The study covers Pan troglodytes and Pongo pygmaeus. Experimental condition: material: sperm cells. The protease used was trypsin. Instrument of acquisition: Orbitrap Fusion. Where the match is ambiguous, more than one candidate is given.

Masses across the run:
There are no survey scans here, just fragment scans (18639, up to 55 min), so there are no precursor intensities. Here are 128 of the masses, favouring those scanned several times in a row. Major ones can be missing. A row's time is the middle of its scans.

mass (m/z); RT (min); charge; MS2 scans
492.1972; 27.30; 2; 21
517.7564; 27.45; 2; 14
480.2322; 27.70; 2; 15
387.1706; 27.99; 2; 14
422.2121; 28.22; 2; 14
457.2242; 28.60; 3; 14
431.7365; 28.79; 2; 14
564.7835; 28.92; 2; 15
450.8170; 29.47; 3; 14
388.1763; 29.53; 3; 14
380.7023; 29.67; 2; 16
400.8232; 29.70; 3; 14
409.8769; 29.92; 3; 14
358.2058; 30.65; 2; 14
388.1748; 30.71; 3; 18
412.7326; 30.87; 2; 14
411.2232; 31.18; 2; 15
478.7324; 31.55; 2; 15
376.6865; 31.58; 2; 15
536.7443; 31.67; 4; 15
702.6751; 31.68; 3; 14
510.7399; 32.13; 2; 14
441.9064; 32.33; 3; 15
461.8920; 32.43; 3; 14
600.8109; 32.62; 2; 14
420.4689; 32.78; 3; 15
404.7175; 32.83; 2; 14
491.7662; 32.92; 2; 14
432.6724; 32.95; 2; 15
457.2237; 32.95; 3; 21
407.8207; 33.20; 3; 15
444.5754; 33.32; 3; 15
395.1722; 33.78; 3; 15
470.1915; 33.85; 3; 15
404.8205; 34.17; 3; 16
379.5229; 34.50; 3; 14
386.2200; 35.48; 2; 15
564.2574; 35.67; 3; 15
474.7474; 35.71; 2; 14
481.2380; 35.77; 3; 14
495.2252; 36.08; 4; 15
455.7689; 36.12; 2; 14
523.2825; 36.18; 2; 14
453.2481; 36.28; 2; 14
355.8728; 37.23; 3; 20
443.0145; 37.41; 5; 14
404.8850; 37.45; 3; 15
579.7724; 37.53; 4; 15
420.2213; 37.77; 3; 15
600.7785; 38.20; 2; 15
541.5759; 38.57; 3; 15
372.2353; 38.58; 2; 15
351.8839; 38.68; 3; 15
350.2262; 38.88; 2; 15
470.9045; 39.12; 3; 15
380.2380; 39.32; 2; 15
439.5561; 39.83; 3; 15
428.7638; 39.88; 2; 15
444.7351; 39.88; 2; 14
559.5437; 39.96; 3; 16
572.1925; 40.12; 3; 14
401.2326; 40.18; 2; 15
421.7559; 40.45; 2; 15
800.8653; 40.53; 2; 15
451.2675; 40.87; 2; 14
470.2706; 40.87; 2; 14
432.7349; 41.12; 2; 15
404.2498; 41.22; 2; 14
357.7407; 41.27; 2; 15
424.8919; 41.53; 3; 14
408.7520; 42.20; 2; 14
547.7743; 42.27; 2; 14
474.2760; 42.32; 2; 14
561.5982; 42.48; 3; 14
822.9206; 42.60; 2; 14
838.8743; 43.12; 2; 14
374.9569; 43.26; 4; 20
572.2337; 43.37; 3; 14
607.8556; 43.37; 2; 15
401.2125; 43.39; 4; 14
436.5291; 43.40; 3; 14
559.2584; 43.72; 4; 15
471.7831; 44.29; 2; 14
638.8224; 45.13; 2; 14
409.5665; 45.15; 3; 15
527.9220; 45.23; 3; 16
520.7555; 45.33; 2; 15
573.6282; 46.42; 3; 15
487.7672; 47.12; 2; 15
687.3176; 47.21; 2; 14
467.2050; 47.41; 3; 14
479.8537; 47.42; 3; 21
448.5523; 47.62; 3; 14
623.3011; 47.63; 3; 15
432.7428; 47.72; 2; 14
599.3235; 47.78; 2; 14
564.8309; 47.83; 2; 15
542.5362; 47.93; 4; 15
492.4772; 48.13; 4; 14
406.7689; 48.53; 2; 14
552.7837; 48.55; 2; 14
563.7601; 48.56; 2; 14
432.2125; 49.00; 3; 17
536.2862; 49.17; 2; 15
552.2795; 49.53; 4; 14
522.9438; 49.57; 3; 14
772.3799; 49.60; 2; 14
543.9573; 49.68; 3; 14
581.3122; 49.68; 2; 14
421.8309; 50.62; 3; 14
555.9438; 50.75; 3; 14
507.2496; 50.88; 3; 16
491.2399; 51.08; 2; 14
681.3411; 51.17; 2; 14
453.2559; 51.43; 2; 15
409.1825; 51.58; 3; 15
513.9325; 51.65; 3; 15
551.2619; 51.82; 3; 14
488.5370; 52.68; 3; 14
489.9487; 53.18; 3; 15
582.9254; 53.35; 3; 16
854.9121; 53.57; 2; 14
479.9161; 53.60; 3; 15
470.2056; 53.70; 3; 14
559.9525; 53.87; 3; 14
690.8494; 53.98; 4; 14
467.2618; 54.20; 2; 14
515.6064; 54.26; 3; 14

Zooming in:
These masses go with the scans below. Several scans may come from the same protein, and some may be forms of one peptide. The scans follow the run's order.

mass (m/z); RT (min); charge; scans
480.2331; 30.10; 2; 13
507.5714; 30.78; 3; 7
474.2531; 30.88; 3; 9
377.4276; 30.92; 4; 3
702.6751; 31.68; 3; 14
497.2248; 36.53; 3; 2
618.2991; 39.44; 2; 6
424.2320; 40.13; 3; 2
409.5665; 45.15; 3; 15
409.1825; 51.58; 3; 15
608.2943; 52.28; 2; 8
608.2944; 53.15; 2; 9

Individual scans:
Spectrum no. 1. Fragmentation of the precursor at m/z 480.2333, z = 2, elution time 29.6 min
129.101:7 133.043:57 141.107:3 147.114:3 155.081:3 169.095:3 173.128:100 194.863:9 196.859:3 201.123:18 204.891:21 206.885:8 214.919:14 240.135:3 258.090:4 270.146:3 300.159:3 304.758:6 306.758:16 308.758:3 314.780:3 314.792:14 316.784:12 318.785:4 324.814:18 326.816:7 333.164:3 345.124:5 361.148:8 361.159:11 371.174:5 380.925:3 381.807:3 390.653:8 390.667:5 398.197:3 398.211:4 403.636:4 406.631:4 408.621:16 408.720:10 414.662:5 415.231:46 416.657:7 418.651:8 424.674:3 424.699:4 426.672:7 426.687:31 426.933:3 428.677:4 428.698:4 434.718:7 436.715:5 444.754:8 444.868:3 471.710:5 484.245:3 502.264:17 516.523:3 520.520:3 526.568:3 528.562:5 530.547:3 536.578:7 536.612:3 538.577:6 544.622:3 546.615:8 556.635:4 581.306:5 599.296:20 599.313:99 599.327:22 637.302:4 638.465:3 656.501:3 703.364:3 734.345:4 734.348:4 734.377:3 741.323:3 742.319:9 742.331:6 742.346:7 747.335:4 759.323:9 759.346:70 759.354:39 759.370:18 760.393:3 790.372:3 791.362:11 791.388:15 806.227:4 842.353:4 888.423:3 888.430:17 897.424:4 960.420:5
Ranking:
1. SIC[Carbamidomethyl]PSPGNK	very strong
Ions assigned:
* 129.10 = y1-H2O
* 133.04 = immonium C(cam)
* 147.11 = y1
* 173.13 = a2
* 201.12 = b2
* 300.16 = y6(2+)
* 333.16 = a3
* 345.12 = int. C[Carbamidomethyl]PS
* 361.16 = b3
* 371.17 = y7-H2O(2+)
* 398.20 = y4-NH3
* 415.23 = y4
* 436.72 = y8(2+)
* 484.25 = y5-H2O
* 502.26 = y5
* 581.31 = y6-H2O
* 599.31 = y6
* 741.32 = y7-H2O
* 742.32 = y7-NH3
* 759.35 = y7

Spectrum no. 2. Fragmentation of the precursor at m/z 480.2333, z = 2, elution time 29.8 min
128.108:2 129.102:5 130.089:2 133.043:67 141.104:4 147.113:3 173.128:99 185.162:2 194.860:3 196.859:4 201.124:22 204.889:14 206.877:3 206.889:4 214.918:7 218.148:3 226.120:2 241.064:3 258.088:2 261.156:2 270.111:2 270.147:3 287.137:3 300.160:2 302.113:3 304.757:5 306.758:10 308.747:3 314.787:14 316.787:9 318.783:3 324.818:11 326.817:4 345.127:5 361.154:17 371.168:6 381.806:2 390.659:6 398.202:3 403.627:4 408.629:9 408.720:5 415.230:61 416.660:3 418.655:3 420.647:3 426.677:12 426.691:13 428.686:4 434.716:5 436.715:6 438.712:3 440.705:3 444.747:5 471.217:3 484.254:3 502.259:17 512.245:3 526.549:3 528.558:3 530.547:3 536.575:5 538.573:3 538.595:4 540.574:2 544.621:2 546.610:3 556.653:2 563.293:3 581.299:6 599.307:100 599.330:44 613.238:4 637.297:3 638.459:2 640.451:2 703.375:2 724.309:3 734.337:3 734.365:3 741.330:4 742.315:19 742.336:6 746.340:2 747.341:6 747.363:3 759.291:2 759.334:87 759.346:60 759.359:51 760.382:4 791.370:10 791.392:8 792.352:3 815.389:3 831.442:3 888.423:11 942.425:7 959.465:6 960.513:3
Same precursor as scan 1 and at about the same time. The peaks in common include scan 1's b3, y1, y4, y5, y6, y6(2+), y7 and y8(2+).
Ranking:
1. SIC[Carbamidomethyl]PSPGNK	very strong
Ions assigned:
* 129.10 = y1-H2O
* 130.09 = y1-NH3
* 133.04 = immonium C(cam)
* 147.11 = y1
* 173.13 = a2
* 201.12 = b2
* 261.16 = y2
* 300.16 = y6(2+)
* 361.15 = b3
* 371.17 = y7-H2O(2+)
* 398.20 = y4-NH3
* 415.23 = y4
* 436.72 = y8(2+)
* 484.25 = y5-H2O
* 502.26 = y5
* 581.30 = y6-H2O
* 599.31 = y6
* 741.33 = y7-H2O
* 742.32 = y7-NH3
* 759.35 = y7
* 959.47 = precursor

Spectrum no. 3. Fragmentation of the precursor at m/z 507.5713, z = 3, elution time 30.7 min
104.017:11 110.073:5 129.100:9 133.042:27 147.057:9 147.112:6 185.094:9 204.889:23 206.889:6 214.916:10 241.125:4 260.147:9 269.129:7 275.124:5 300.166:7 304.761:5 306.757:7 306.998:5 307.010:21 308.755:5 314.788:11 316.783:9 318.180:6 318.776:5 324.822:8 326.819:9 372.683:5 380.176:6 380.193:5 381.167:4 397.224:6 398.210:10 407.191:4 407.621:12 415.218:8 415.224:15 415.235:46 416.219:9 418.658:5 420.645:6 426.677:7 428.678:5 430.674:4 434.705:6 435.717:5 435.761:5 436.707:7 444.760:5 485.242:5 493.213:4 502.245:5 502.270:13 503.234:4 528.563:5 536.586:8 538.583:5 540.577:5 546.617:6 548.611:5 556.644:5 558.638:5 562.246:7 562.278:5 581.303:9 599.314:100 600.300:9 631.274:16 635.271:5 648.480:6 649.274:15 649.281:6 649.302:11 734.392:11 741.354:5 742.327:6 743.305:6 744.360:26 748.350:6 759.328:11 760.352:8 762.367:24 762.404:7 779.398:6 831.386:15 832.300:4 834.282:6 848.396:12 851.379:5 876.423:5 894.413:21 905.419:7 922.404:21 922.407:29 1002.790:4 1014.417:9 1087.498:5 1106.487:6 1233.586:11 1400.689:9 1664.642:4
Relative to scan 1, the neutral mass is about 561.24 Da heavier. Recurring here: that scan's y1, y4, y5, y6 and y6(2+). Moved by the same mass: that scan's b2 to 762.37 (b6 here), b3 to 922.40 (b7 here).
Ranking:
1. C[Propionamide]LHHSIC[Carbamidomethyl]PSPGNK	moderate
Ions assigned:
* 110.07 = immonium H
* 133.04 = immonium C(cam)
* 147.06 = a1
* 147.11 = y1
* 260.15 = a2
* 300.17 = y6(2+)
* 318.18 = y3
* 372.68 = b6-H2O(2+)
* 380.18 = y7(2+)
* 398.21 = y4-NH3
* 407.19 = b3-H2O
* 415.24 = y4
* 485.24 = y5-NH3
* 502.27 = y5
* 562.25 = b4
* 581.30 = y6-H2O
* 599.31 = y6
* 631.27 = b5-H2O
* 649.28 = b5
* 742.33 = y7-NH3
* 744.36 = b6-H2O
* 762.37 = b6
* 894.41 = a7
* 922.40 = b7
* 1106.49 = b9
* 1233.59 = y11

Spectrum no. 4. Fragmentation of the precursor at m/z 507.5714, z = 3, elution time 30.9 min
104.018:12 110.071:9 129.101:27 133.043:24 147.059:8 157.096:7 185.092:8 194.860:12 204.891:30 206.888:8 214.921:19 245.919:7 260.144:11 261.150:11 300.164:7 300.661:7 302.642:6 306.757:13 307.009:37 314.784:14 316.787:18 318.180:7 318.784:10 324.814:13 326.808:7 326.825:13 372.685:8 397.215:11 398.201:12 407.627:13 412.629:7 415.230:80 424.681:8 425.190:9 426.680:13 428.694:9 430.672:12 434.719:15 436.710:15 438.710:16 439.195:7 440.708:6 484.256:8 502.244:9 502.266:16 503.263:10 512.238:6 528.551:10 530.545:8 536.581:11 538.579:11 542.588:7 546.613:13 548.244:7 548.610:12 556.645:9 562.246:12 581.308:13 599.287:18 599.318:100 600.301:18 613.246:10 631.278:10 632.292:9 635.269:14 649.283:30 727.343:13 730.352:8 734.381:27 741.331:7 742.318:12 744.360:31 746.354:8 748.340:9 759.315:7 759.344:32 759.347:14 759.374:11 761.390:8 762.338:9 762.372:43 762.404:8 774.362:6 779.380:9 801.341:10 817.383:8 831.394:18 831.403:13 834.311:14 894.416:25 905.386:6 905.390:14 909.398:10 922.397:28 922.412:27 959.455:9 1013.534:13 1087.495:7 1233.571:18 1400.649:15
Compared with scan 1, the neutral mass is about 561.24 Da heavier. Shared peaks include that scan's y4, y5, y6, y6(2+), y7 and y8(2+). Moved by the same mass: scan 1's b2 to 762.37 (b6 here), b3 to 922.40 (b7 here).
Ranking:
1. C[Propionamide]LHHSIC[Carbamidomethyl]PSPGNK	moderate
Ions assigned:
* 110.07 = immonium H
* 129.10 = y1-H2O
* 133.04 = immonium C(cam)
* 147.06 = a1
* 260.14 = a2
* 300.16 = y6(2+)
* 318.18 = y3
* 372.69 = b6-H2O(2+)
* 397.22 = y4-H2O
* 398.20 = y4-NH3
* 415.23 = y4
* 425.19 = b3
* 436.71 = y8(2+)
* 484.26 = y5-H2O
* 502.27 = y5
* 562.25 = b4
* 581.31 = y6-H2O
* 599.32 = y6
* 631.28 = b5-H2O
* 649.28 = b5
* 741.33 = y7-H2O
* 742.32 = y7-NH3
* 744.36 = b6-H2O
* 759.34 = y7
* 762.37 = b6
* 922.40 = b7
* 959.46 = y9
* 1233.57 = y11

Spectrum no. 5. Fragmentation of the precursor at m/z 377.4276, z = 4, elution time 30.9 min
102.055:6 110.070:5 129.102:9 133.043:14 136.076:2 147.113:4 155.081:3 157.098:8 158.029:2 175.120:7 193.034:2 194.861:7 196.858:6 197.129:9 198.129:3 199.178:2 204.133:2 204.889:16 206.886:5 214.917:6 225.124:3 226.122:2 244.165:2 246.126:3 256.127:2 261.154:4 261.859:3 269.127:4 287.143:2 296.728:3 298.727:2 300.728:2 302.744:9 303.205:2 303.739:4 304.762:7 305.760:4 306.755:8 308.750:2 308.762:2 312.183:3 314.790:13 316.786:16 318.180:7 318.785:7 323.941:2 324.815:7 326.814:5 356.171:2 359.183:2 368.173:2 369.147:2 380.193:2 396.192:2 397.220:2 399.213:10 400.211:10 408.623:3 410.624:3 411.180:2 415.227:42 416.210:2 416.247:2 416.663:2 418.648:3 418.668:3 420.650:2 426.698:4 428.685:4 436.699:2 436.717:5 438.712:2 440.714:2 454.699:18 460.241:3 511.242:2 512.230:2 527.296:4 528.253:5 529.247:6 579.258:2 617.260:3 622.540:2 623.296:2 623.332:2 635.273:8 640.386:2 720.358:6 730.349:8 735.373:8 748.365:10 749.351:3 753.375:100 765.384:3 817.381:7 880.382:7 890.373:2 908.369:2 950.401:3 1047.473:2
Relative to scan 1, this peptide measures about 547.23 Da heavier. The peaks in common include scan 1's y1, y4 and y8(2+). Shifted by that mass: scan 1's b2 to 748.37 (b6 here), b3 to 908.37 (b7 here).
Ranking:
1. C[Carbamidomethyl]LHHSIC[Carbamidomethyl]PSPGNK	very strong
Ions assigned:
* 110.07 = immonium H
* 129.10 = y1-H2O
* 133.04 = a1
* 147.11 = y1
* 246.13 = a2
* 261.15 = y2
* 318.18 = y3
* 397.22 = y4-H2O
* 411.18 = b3
* 415.23 = y4
* 436.72 = y8(2+)
* 454.70 = b7(2+)
* 617.26 = b5-H2O
* 635.27 = b5
* 720.36 = a6
* 730.35 = b6-H2O
* 748.37 = b6
* 890.37 = b7-H2O
* 908.37 = b7

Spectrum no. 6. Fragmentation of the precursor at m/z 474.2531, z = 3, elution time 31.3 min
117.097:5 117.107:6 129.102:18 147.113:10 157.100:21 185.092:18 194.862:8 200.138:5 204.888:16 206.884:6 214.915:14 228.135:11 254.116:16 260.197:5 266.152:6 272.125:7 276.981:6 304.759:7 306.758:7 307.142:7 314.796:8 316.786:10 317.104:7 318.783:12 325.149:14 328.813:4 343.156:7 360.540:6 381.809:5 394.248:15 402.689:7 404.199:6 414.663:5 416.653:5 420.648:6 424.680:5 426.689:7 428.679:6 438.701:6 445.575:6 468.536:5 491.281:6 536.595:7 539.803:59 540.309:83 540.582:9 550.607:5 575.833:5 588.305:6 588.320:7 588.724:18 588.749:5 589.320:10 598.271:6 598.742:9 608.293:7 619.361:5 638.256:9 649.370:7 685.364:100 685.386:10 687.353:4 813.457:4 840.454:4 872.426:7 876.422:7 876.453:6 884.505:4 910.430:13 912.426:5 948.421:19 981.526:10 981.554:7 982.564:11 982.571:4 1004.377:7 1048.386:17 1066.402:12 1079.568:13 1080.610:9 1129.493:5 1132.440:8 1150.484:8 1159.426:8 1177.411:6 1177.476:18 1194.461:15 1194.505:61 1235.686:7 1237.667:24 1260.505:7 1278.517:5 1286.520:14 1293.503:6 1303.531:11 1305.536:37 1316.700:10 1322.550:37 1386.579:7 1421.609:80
Ranking:
1. SPSAPPAKPPSTQR	very strong
Ions assigned:
* 157.10 = a2
* 185.09 = b2
* 254.12 = b3-H2O
* 266.15 = int. APP
* 272.13 = b3
* 325.15 = b4-H2O
* 343.16 = b4
* 394.25 = int. PPAK
* 491.28 = y9(2+)
* 539.80 = y10(2+)
* 588.31 = y5
* 608.29 = b7
* 685.36 = y6
* 813.46 = y7
* 884.51 = y8
* 981.55 = y9
* 1316.70 = y13-NH3

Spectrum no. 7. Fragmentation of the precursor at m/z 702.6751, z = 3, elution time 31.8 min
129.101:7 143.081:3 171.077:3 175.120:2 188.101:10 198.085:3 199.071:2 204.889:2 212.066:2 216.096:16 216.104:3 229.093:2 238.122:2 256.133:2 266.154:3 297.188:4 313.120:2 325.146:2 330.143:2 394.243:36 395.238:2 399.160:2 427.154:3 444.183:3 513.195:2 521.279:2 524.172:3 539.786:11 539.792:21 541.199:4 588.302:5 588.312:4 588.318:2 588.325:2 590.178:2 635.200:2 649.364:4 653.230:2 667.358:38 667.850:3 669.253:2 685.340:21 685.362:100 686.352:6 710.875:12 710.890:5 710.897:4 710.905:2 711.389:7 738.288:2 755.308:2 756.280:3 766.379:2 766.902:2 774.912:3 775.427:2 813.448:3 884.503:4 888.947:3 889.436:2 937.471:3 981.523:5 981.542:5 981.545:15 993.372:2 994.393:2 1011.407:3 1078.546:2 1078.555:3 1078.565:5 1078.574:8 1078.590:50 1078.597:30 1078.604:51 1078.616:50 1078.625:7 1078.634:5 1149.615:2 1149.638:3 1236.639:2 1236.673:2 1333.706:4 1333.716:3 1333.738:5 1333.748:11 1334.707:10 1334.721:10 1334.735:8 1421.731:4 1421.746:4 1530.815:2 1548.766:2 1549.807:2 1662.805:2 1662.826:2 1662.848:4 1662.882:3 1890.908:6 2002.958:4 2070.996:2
Compared with scan 6, the neutral mass is about 685.27 Da heavier. The peaks in common include that scan's y5, y6, y7, y8 and y9.
Ranking:
1. NTNNNQSPSAPPAKPPSTQR	very strong
Ions assigned:
* 175.12 = y1
* 188.10 = a2
* 198.09 = b2-H2O
* 199.07 = b2-NH3
* 216.10 = b2
* 313.12 = b3-NH3
* 330.14 = b3
* 394.24 = int. PPAK
* 427.15 = b4-NH3
* 444.18 = b4
* 541.20 = b5-NH3
* 588.31 = y5
* 667.36 = y13(2+)
* 669.25 = b6-NH3
* 685.36 = y6
* 710.88 = y14(2+)
* 755.31 = b7-H2O
* 756.28 = b7-NH3
* 774.91 = y15(2+)
* 813.45 = y7
* 884.50 = y8
* 888.95 = y17(2+)
* 937.47 = y18-NH3(2+)
* 981.55 = y9
* 1011.41 = b10-NH3
* 1078.60 = y10
* 1149.64 = y11
* 1236.67 = y12
* 1333.72 = y13
* 1530.82 = y15-H2O
* 1662.85 = y16
* 1890.91 = y18

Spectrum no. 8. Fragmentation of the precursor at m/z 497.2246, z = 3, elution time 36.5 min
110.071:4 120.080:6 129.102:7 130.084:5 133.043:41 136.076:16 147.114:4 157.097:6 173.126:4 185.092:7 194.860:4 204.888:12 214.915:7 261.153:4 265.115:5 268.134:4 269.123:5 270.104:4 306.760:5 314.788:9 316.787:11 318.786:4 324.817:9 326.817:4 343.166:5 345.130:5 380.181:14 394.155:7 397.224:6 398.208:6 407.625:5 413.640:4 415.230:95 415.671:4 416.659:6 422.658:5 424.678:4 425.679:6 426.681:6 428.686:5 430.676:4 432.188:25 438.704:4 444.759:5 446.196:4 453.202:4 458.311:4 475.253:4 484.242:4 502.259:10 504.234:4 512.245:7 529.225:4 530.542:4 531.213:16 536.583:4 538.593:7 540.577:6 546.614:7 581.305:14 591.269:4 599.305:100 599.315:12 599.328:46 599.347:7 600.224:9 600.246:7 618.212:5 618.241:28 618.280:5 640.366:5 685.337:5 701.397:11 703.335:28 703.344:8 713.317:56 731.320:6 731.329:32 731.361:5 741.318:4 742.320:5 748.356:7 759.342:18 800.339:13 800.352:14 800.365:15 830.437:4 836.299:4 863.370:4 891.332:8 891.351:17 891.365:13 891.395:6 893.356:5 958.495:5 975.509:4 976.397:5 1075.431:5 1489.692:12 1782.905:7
Relative to scan 5, this peptide measures about 17.03 Da lighter. The peaks in common include scan 5's y1, y2 and y4. Moved by the same mass: scan 5's b3 to 394.16, b5 to 618.24, b6 to 731.33.
Ranking:
1. C[Pyro-carbamidomethyl]LHHSIC[Carbamidomethyl]PSPGNK	moderate
Ions assigned:
* 110.07 = immonium H
* 129.10 = y1-H2O
* 130.08 = y1-NH3
* 133.04 = immonium C(cam)
* 147.11 = y1
* 261.15 = y2
* 269.12 = int. PGN
* 380.18 = y7(2+)
* 394.16 = b3
* 398.21 = y4-NH3
* 415.23 = y4
* 484.24 = y5-H2O
* 502.26 = y5
* 529.23 = b9-H2O(2+)
* 531.21 = b4
* 581.31 = y6-H2O
* 599.32 = y6
* 600.22 = b5-H2O
* 618.24 = b5
* 703.34 = a6
* 713.32 = b6-H2O
* 731.33 = b6
* 742.32 = y7-NH3
* 759.34 = y7
* 863.37 = a7
* 891.37 = b7
* 1075.43 = b9

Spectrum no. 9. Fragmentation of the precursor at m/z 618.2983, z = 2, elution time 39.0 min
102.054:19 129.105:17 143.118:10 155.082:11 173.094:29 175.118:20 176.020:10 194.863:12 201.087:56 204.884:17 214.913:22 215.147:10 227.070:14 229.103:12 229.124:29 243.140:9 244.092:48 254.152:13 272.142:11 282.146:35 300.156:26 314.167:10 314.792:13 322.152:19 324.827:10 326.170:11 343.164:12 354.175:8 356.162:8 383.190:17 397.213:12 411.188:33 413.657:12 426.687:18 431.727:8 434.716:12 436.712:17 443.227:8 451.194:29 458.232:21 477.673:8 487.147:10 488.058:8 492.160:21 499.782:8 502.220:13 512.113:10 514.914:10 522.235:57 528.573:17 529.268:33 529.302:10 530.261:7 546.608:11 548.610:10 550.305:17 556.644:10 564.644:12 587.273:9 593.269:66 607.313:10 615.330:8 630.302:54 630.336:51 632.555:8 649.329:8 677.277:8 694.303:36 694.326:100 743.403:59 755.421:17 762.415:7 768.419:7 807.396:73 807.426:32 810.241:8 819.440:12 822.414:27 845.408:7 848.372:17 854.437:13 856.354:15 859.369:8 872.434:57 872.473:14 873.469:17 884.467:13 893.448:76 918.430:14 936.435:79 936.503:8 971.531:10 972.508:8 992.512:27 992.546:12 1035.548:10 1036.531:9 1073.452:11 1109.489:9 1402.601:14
Ranking:
1. EAVELTAAEM[Oxidation]R	very strong
Ions assigned:
* 102.05 = a1
* 173.09 = a2
* 175.12 = y1
* 201.09 = b2
* 282.15 = b3-H2O
* 300.16 = b3
* 322.15 = y2
* 411.19 = b4-H2O
* 451.19 = y3
* 458.23 = y4-CH4SO
* 522.24 = y4
* 529.27 = y5-CH4SO
* 593.27 = y5
* 694.33 = y6
* 743.40 = y7-CH4SO
* 807.40 = y7
* 918.43 = y8-H2O
* 936.44 = y8

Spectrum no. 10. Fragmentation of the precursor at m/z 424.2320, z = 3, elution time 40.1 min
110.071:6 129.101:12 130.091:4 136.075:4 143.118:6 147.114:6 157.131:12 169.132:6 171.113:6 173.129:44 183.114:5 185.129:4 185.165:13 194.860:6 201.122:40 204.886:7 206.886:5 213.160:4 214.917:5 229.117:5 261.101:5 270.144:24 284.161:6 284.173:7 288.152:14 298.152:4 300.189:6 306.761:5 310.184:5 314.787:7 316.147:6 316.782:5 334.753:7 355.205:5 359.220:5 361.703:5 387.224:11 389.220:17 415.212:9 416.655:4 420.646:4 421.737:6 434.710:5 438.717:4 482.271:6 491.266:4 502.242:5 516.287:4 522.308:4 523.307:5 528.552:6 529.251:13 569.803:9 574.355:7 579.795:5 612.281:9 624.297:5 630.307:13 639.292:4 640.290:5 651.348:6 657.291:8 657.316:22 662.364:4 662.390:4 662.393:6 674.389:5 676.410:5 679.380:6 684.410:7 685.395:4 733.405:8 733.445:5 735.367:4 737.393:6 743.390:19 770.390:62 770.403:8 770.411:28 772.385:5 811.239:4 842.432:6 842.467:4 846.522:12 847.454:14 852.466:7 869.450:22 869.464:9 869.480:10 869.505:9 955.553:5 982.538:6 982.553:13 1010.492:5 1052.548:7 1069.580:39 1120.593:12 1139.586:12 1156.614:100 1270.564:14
Ranking:
1. LSS[Formyl]LVIQM[Oxidation]AHK	very weak
Ions assigned:
* 110.07 = immonium H
* 147.11 = y1
* 173.13 = a2
* 183.11 = b2-H2O
* 201.12 = b2
* 284.17 = y2
* 288.15 = a3
* 316.15 = b3
* 355.21 = y3
* 421.74 = y7(2+)
* 502.24 = y4
* 630.31 = y5
* 743.39 = y6
* 842.47 = y7
* 955.55 = y8
* 1052.55 = y9-H2O
* 1139.59 = y10-H2O

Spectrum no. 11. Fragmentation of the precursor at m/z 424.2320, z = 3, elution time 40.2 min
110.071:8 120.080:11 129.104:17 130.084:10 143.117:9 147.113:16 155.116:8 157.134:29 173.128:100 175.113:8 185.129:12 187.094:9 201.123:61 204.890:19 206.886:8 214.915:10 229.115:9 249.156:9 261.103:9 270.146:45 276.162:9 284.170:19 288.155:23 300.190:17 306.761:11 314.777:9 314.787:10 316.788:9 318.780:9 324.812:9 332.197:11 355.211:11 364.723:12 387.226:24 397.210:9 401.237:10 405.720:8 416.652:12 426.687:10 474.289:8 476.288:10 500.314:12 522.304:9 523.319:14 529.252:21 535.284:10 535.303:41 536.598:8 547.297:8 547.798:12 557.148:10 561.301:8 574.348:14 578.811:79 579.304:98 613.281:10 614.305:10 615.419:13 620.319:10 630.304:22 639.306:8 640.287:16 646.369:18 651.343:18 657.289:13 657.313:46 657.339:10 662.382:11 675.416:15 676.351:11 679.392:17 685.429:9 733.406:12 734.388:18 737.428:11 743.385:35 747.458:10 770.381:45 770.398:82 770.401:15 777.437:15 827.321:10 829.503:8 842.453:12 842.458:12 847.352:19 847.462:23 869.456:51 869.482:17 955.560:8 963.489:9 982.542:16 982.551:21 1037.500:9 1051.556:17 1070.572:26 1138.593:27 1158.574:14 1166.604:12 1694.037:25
Ranking: not identified

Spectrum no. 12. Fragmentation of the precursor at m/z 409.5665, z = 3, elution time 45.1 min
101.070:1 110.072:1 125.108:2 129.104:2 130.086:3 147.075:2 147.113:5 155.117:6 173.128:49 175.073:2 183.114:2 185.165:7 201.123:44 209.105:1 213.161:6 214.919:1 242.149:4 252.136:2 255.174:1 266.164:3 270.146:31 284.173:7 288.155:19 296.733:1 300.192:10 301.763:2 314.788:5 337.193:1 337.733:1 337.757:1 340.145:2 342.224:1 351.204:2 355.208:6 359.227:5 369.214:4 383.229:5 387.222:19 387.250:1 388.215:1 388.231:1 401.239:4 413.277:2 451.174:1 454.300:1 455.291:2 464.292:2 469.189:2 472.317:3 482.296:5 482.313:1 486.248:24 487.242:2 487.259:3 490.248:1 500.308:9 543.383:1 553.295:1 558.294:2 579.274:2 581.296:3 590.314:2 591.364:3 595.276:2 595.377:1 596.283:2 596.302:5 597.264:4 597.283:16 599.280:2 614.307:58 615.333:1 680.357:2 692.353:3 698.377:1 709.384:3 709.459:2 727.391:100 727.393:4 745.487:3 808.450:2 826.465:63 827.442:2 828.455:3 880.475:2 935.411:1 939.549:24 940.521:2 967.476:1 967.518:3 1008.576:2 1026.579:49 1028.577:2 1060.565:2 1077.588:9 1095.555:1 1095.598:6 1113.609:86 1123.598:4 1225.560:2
Ranking:
1. LSSLVIQMAHK	very strong
Ions assigned:
* 101.07 = immonium Q
* 110.07 = immonium H
* 129.10 = y1-H2O
* 130.09 = y1-NH3
* 147.08 = int. SS-CO
* 147.11 = y1
* 173.13 = a2
* 175.07 = int. SS
* 183.11 = b2-H2O
* 185.17 = int. LV-CO
* 201.12 = b2
* 209.11 = int. AH
* 213.16 = int. LV
* 242.15 = int. IQ
* 270.15 = b3-H2O
* 284.17 = y2
* 288.16 = b3
* 300.19 = int. SLV
* 340.15 = int. MAH
* 355.21 = y3
* 383.23 = b4-H2O
* 387.22 = int. SSLV
* 401.24 = b4
* 413.28 = int. SLVI
* 454.30 = int. LVIQ
* 482.30 = b5-H2O
* 486.25 = y4
* 500.31 = b5
* 595.38 = b6-H2O
* 597.28 = y5-NH3
* 614.31 = y5
* 727.39 = y6
* 826.47 = y7
* 939.55 = y8
* 1026.58 = y9
* 1095.60 = y10-H2O
* 1113.61 = y10

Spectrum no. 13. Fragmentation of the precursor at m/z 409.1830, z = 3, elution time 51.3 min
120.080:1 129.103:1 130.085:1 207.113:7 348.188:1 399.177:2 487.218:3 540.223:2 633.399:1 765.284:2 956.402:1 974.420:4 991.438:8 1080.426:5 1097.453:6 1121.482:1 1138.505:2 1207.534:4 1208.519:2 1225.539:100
Ranking:
1. SFLYSELSNK + a calcium ion in place of two protons (+37.947 Da) (site open)	weak
Ions assigned:
* 120.08 = immonium F
* 129.10 = y1-H2O
* 130.09 = y1-NH3
* 207.11 = a2
* 348.19 = b3
* 487.22 = y8-H2O(2+)
* 765.28 = b6
* 974.42 = y8-NH3
* 991.44 = y8
* 1121.48 = y9-NH3
* 1138.51 = y9
* 1225.54 = precursor

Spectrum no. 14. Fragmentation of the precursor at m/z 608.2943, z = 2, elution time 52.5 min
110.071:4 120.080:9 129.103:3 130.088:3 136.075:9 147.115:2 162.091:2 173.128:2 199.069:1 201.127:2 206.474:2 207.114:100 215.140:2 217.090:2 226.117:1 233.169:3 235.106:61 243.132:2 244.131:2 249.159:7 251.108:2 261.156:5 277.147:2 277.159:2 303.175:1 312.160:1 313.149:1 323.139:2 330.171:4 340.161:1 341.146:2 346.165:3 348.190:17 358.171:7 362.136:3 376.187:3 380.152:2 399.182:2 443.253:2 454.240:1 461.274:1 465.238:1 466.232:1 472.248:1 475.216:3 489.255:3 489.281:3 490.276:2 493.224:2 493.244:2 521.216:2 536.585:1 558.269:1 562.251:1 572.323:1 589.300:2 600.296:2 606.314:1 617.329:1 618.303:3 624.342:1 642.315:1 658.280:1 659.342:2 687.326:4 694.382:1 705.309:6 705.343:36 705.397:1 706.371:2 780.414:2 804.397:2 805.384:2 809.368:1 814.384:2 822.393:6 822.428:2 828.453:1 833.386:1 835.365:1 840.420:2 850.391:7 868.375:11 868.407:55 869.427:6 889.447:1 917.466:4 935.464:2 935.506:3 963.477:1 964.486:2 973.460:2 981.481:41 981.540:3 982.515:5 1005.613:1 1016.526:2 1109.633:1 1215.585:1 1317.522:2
Ranking: no reliable match

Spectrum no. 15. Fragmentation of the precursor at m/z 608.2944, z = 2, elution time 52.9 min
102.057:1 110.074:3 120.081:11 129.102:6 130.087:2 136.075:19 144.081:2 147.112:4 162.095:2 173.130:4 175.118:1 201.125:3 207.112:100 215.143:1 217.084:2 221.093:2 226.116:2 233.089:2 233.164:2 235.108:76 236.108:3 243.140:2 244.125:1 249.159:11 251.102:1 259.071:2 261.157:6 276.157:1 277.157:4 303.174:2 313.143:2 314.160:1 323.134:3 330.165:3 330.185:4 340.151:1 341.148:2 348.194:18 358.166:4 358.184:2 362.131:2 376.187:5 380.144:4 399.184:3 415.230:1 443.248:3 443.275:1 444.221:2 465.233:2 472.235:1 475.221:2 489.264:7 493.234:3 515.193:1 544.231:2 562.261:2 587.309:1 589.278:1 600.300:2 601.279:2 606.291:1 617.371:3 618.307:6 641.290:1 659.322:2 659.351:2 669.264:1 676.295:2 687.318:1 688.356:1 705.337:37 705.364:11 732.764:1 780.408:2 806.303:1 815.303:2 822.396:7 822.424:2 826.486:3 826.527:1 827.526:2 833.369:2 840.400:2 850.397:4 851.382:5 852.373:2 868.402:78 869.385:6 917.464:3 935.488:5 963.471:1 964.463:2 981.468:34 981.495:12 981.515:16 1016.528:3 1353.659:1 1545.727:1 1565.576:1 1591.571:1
Ranking:
1. SFLYSELS[Formyl]NK	strong
Ions assigned:
* 120.08 = immonium F
* 129.10 = y1-H2O
* 130.09 = y1-NH3
* 136.08 = immonium Y
* 147.11 = y1
* 207.11 = a2
* 235.11 = b2
* 244.13 = y2-NH3
* 251.10 = int. YS
* 261.16 = y2
* 330.17 = int. SEL
* 330.19 = b3-H2O
* 348.19 = b3
* 358.17 = y3-H2O
* 362.13 = int. YSE-H2O
* 376.19 = y3
* 380.14 = int. YSE
* 472.24 = y4-NH3
* 489.26 = y4
* 600.30 = y5-H2O
* 601.28 = y5-NH3
* 618.31 = y5
* 687.32 = y6-H2O
* 705.34 = y6
* 822.40 = b7-H2O
* 840.40 = b7
* 850.40 = y7-H2O
* 851.38 = y7-NH3
* 868.40 = y7
* 963.47 = y8-H2O
* 964.46 = y8-NH3
* 981.50 = y8

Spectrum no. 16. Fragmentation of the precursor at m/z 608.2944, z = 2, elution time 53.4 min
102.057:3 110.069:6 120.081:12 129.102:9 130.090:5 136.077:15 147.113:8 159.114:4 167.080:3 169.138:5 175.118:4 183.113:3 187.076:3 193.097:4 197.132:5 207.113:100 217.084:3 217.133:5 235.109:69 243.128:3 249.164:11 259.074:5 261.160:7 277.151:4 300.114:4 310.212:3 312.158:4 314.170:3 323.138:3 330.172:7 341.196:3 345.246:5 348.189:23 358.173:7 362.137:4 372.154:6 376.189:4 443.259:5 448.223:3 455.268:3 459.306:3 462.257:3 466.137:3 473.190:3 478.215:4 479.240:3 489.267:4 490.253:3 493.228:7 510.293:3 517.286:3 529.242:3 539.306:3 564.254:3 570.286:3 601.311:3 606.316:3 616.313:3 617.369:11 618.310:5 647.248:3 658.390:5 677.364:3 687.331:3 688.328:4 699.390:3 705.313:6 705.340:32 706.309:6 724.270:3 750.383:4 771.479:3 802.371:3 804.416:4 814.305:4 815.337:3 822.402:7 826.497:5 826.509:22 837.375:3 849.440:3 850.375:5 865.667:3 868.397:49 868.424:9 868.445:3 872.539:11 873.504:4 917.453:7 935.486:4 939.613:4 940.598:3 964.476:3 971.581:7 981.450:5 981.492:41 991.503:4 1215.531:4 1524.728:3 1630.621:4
Same precursor as scan 15. Recurring here: that scan's y1, y2, y3, y4, y5, y6, y7 and y8.
Ranking:
1. SFLYSELS[Formyl]NK	strong
Ions assigned:
* 120.08 = immonium F
* 129.10 = y1-H2O
* 136.08 = immonium Y
* 147.11 = y1
* 207.11 = a2
* 217.08 = int. SE
* 235.11 = b2
* 261.16 = y2
* 348.19 = b3
* 358.17 = y3-H2O
* 376.19 = y3
* 489.27 = y4
* 493.23 = int. LYSE
* 618.31 = y5
* 687.33 = y6-H2O
* 688.33 = y6-NH3
* 705.34 = y6
* 822.40 = b7-H2O
* 868.40 = y7
* 964.48 = y8-NH3
* 981.49 = y8

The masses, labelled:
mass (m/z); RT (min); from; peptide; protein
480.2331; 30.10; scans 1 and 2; SIC[Carbamidomethyl]PSPGNK; AKAP4 isoform 1 (A0A2J8JH75)
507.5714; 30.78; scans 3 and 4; C[Propionamide]LHHSIC[Carbamidomethyl]PSPGNK (uncertain); AKAP4 isoform 1 (A0A2J8JH75), if the peptide is right
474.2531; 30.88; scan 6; SPSAPPAKPPSTQR; AKAP4 isoform 1 (A0A2J8JH75)
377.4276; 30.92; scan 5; C[Carbamidomethyl]LHHSIC[Carbamidomethyl]PSPGNK; AKAP4 isoform 1 (A0A2J8JH75)
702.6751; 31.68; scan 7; NTNNNQSPSAPPAKPPSTQR; AKAP4 isoform 1 (A0A2J8JH75)
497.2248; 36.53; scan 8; C[Pyro-carbamidomethyl]LHHSIC[Carbamidomethyl]PSPGNK (uncertain); AKAP4 isoform 1 (A0A2J8JH75), if the peptide is right
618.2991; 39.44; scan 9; EAVELTAAEM[Oxidation]R; AKAP4 isoform 1 (A0A2J8JH75)
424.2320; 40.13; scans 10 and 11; LSS[Formyl]LVIQM[Oxidation]AHK (only a guess); AKAP4 isoform 1 (A0A2J8JH75), if the peptide is right
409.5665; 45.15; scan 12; LSSLVIQMAHK; AKAP4 isoform 1 (A0A2J8JH75)
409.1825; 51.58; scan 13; SFLYSELSNK, carrying a calcium ion in place of two protons (+37.947 Da) at an undetermined site (only a guess); AKAP4 isoform 1 (A0A2J8JH75), if the peptide is right
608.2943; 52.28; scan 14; not assigned; -
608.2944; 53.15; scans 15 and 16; SFLYSELS[Formyl]NK; AKAP4 isoform 1 (A0A2J8JH75)

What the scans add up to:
- Scans 1, 2, 5, 6, 7, 9, 12, 15 and 16: 7 peptides of AKAP4 isoform 1 (CK820_G0047716, A0A2J8JH75). These scans cover residues 184-203, 224-234, 246-258, 277-287 and 300-309 of its 854 residues. Scans 3, 4, 8, 10 and 13 may belong here too.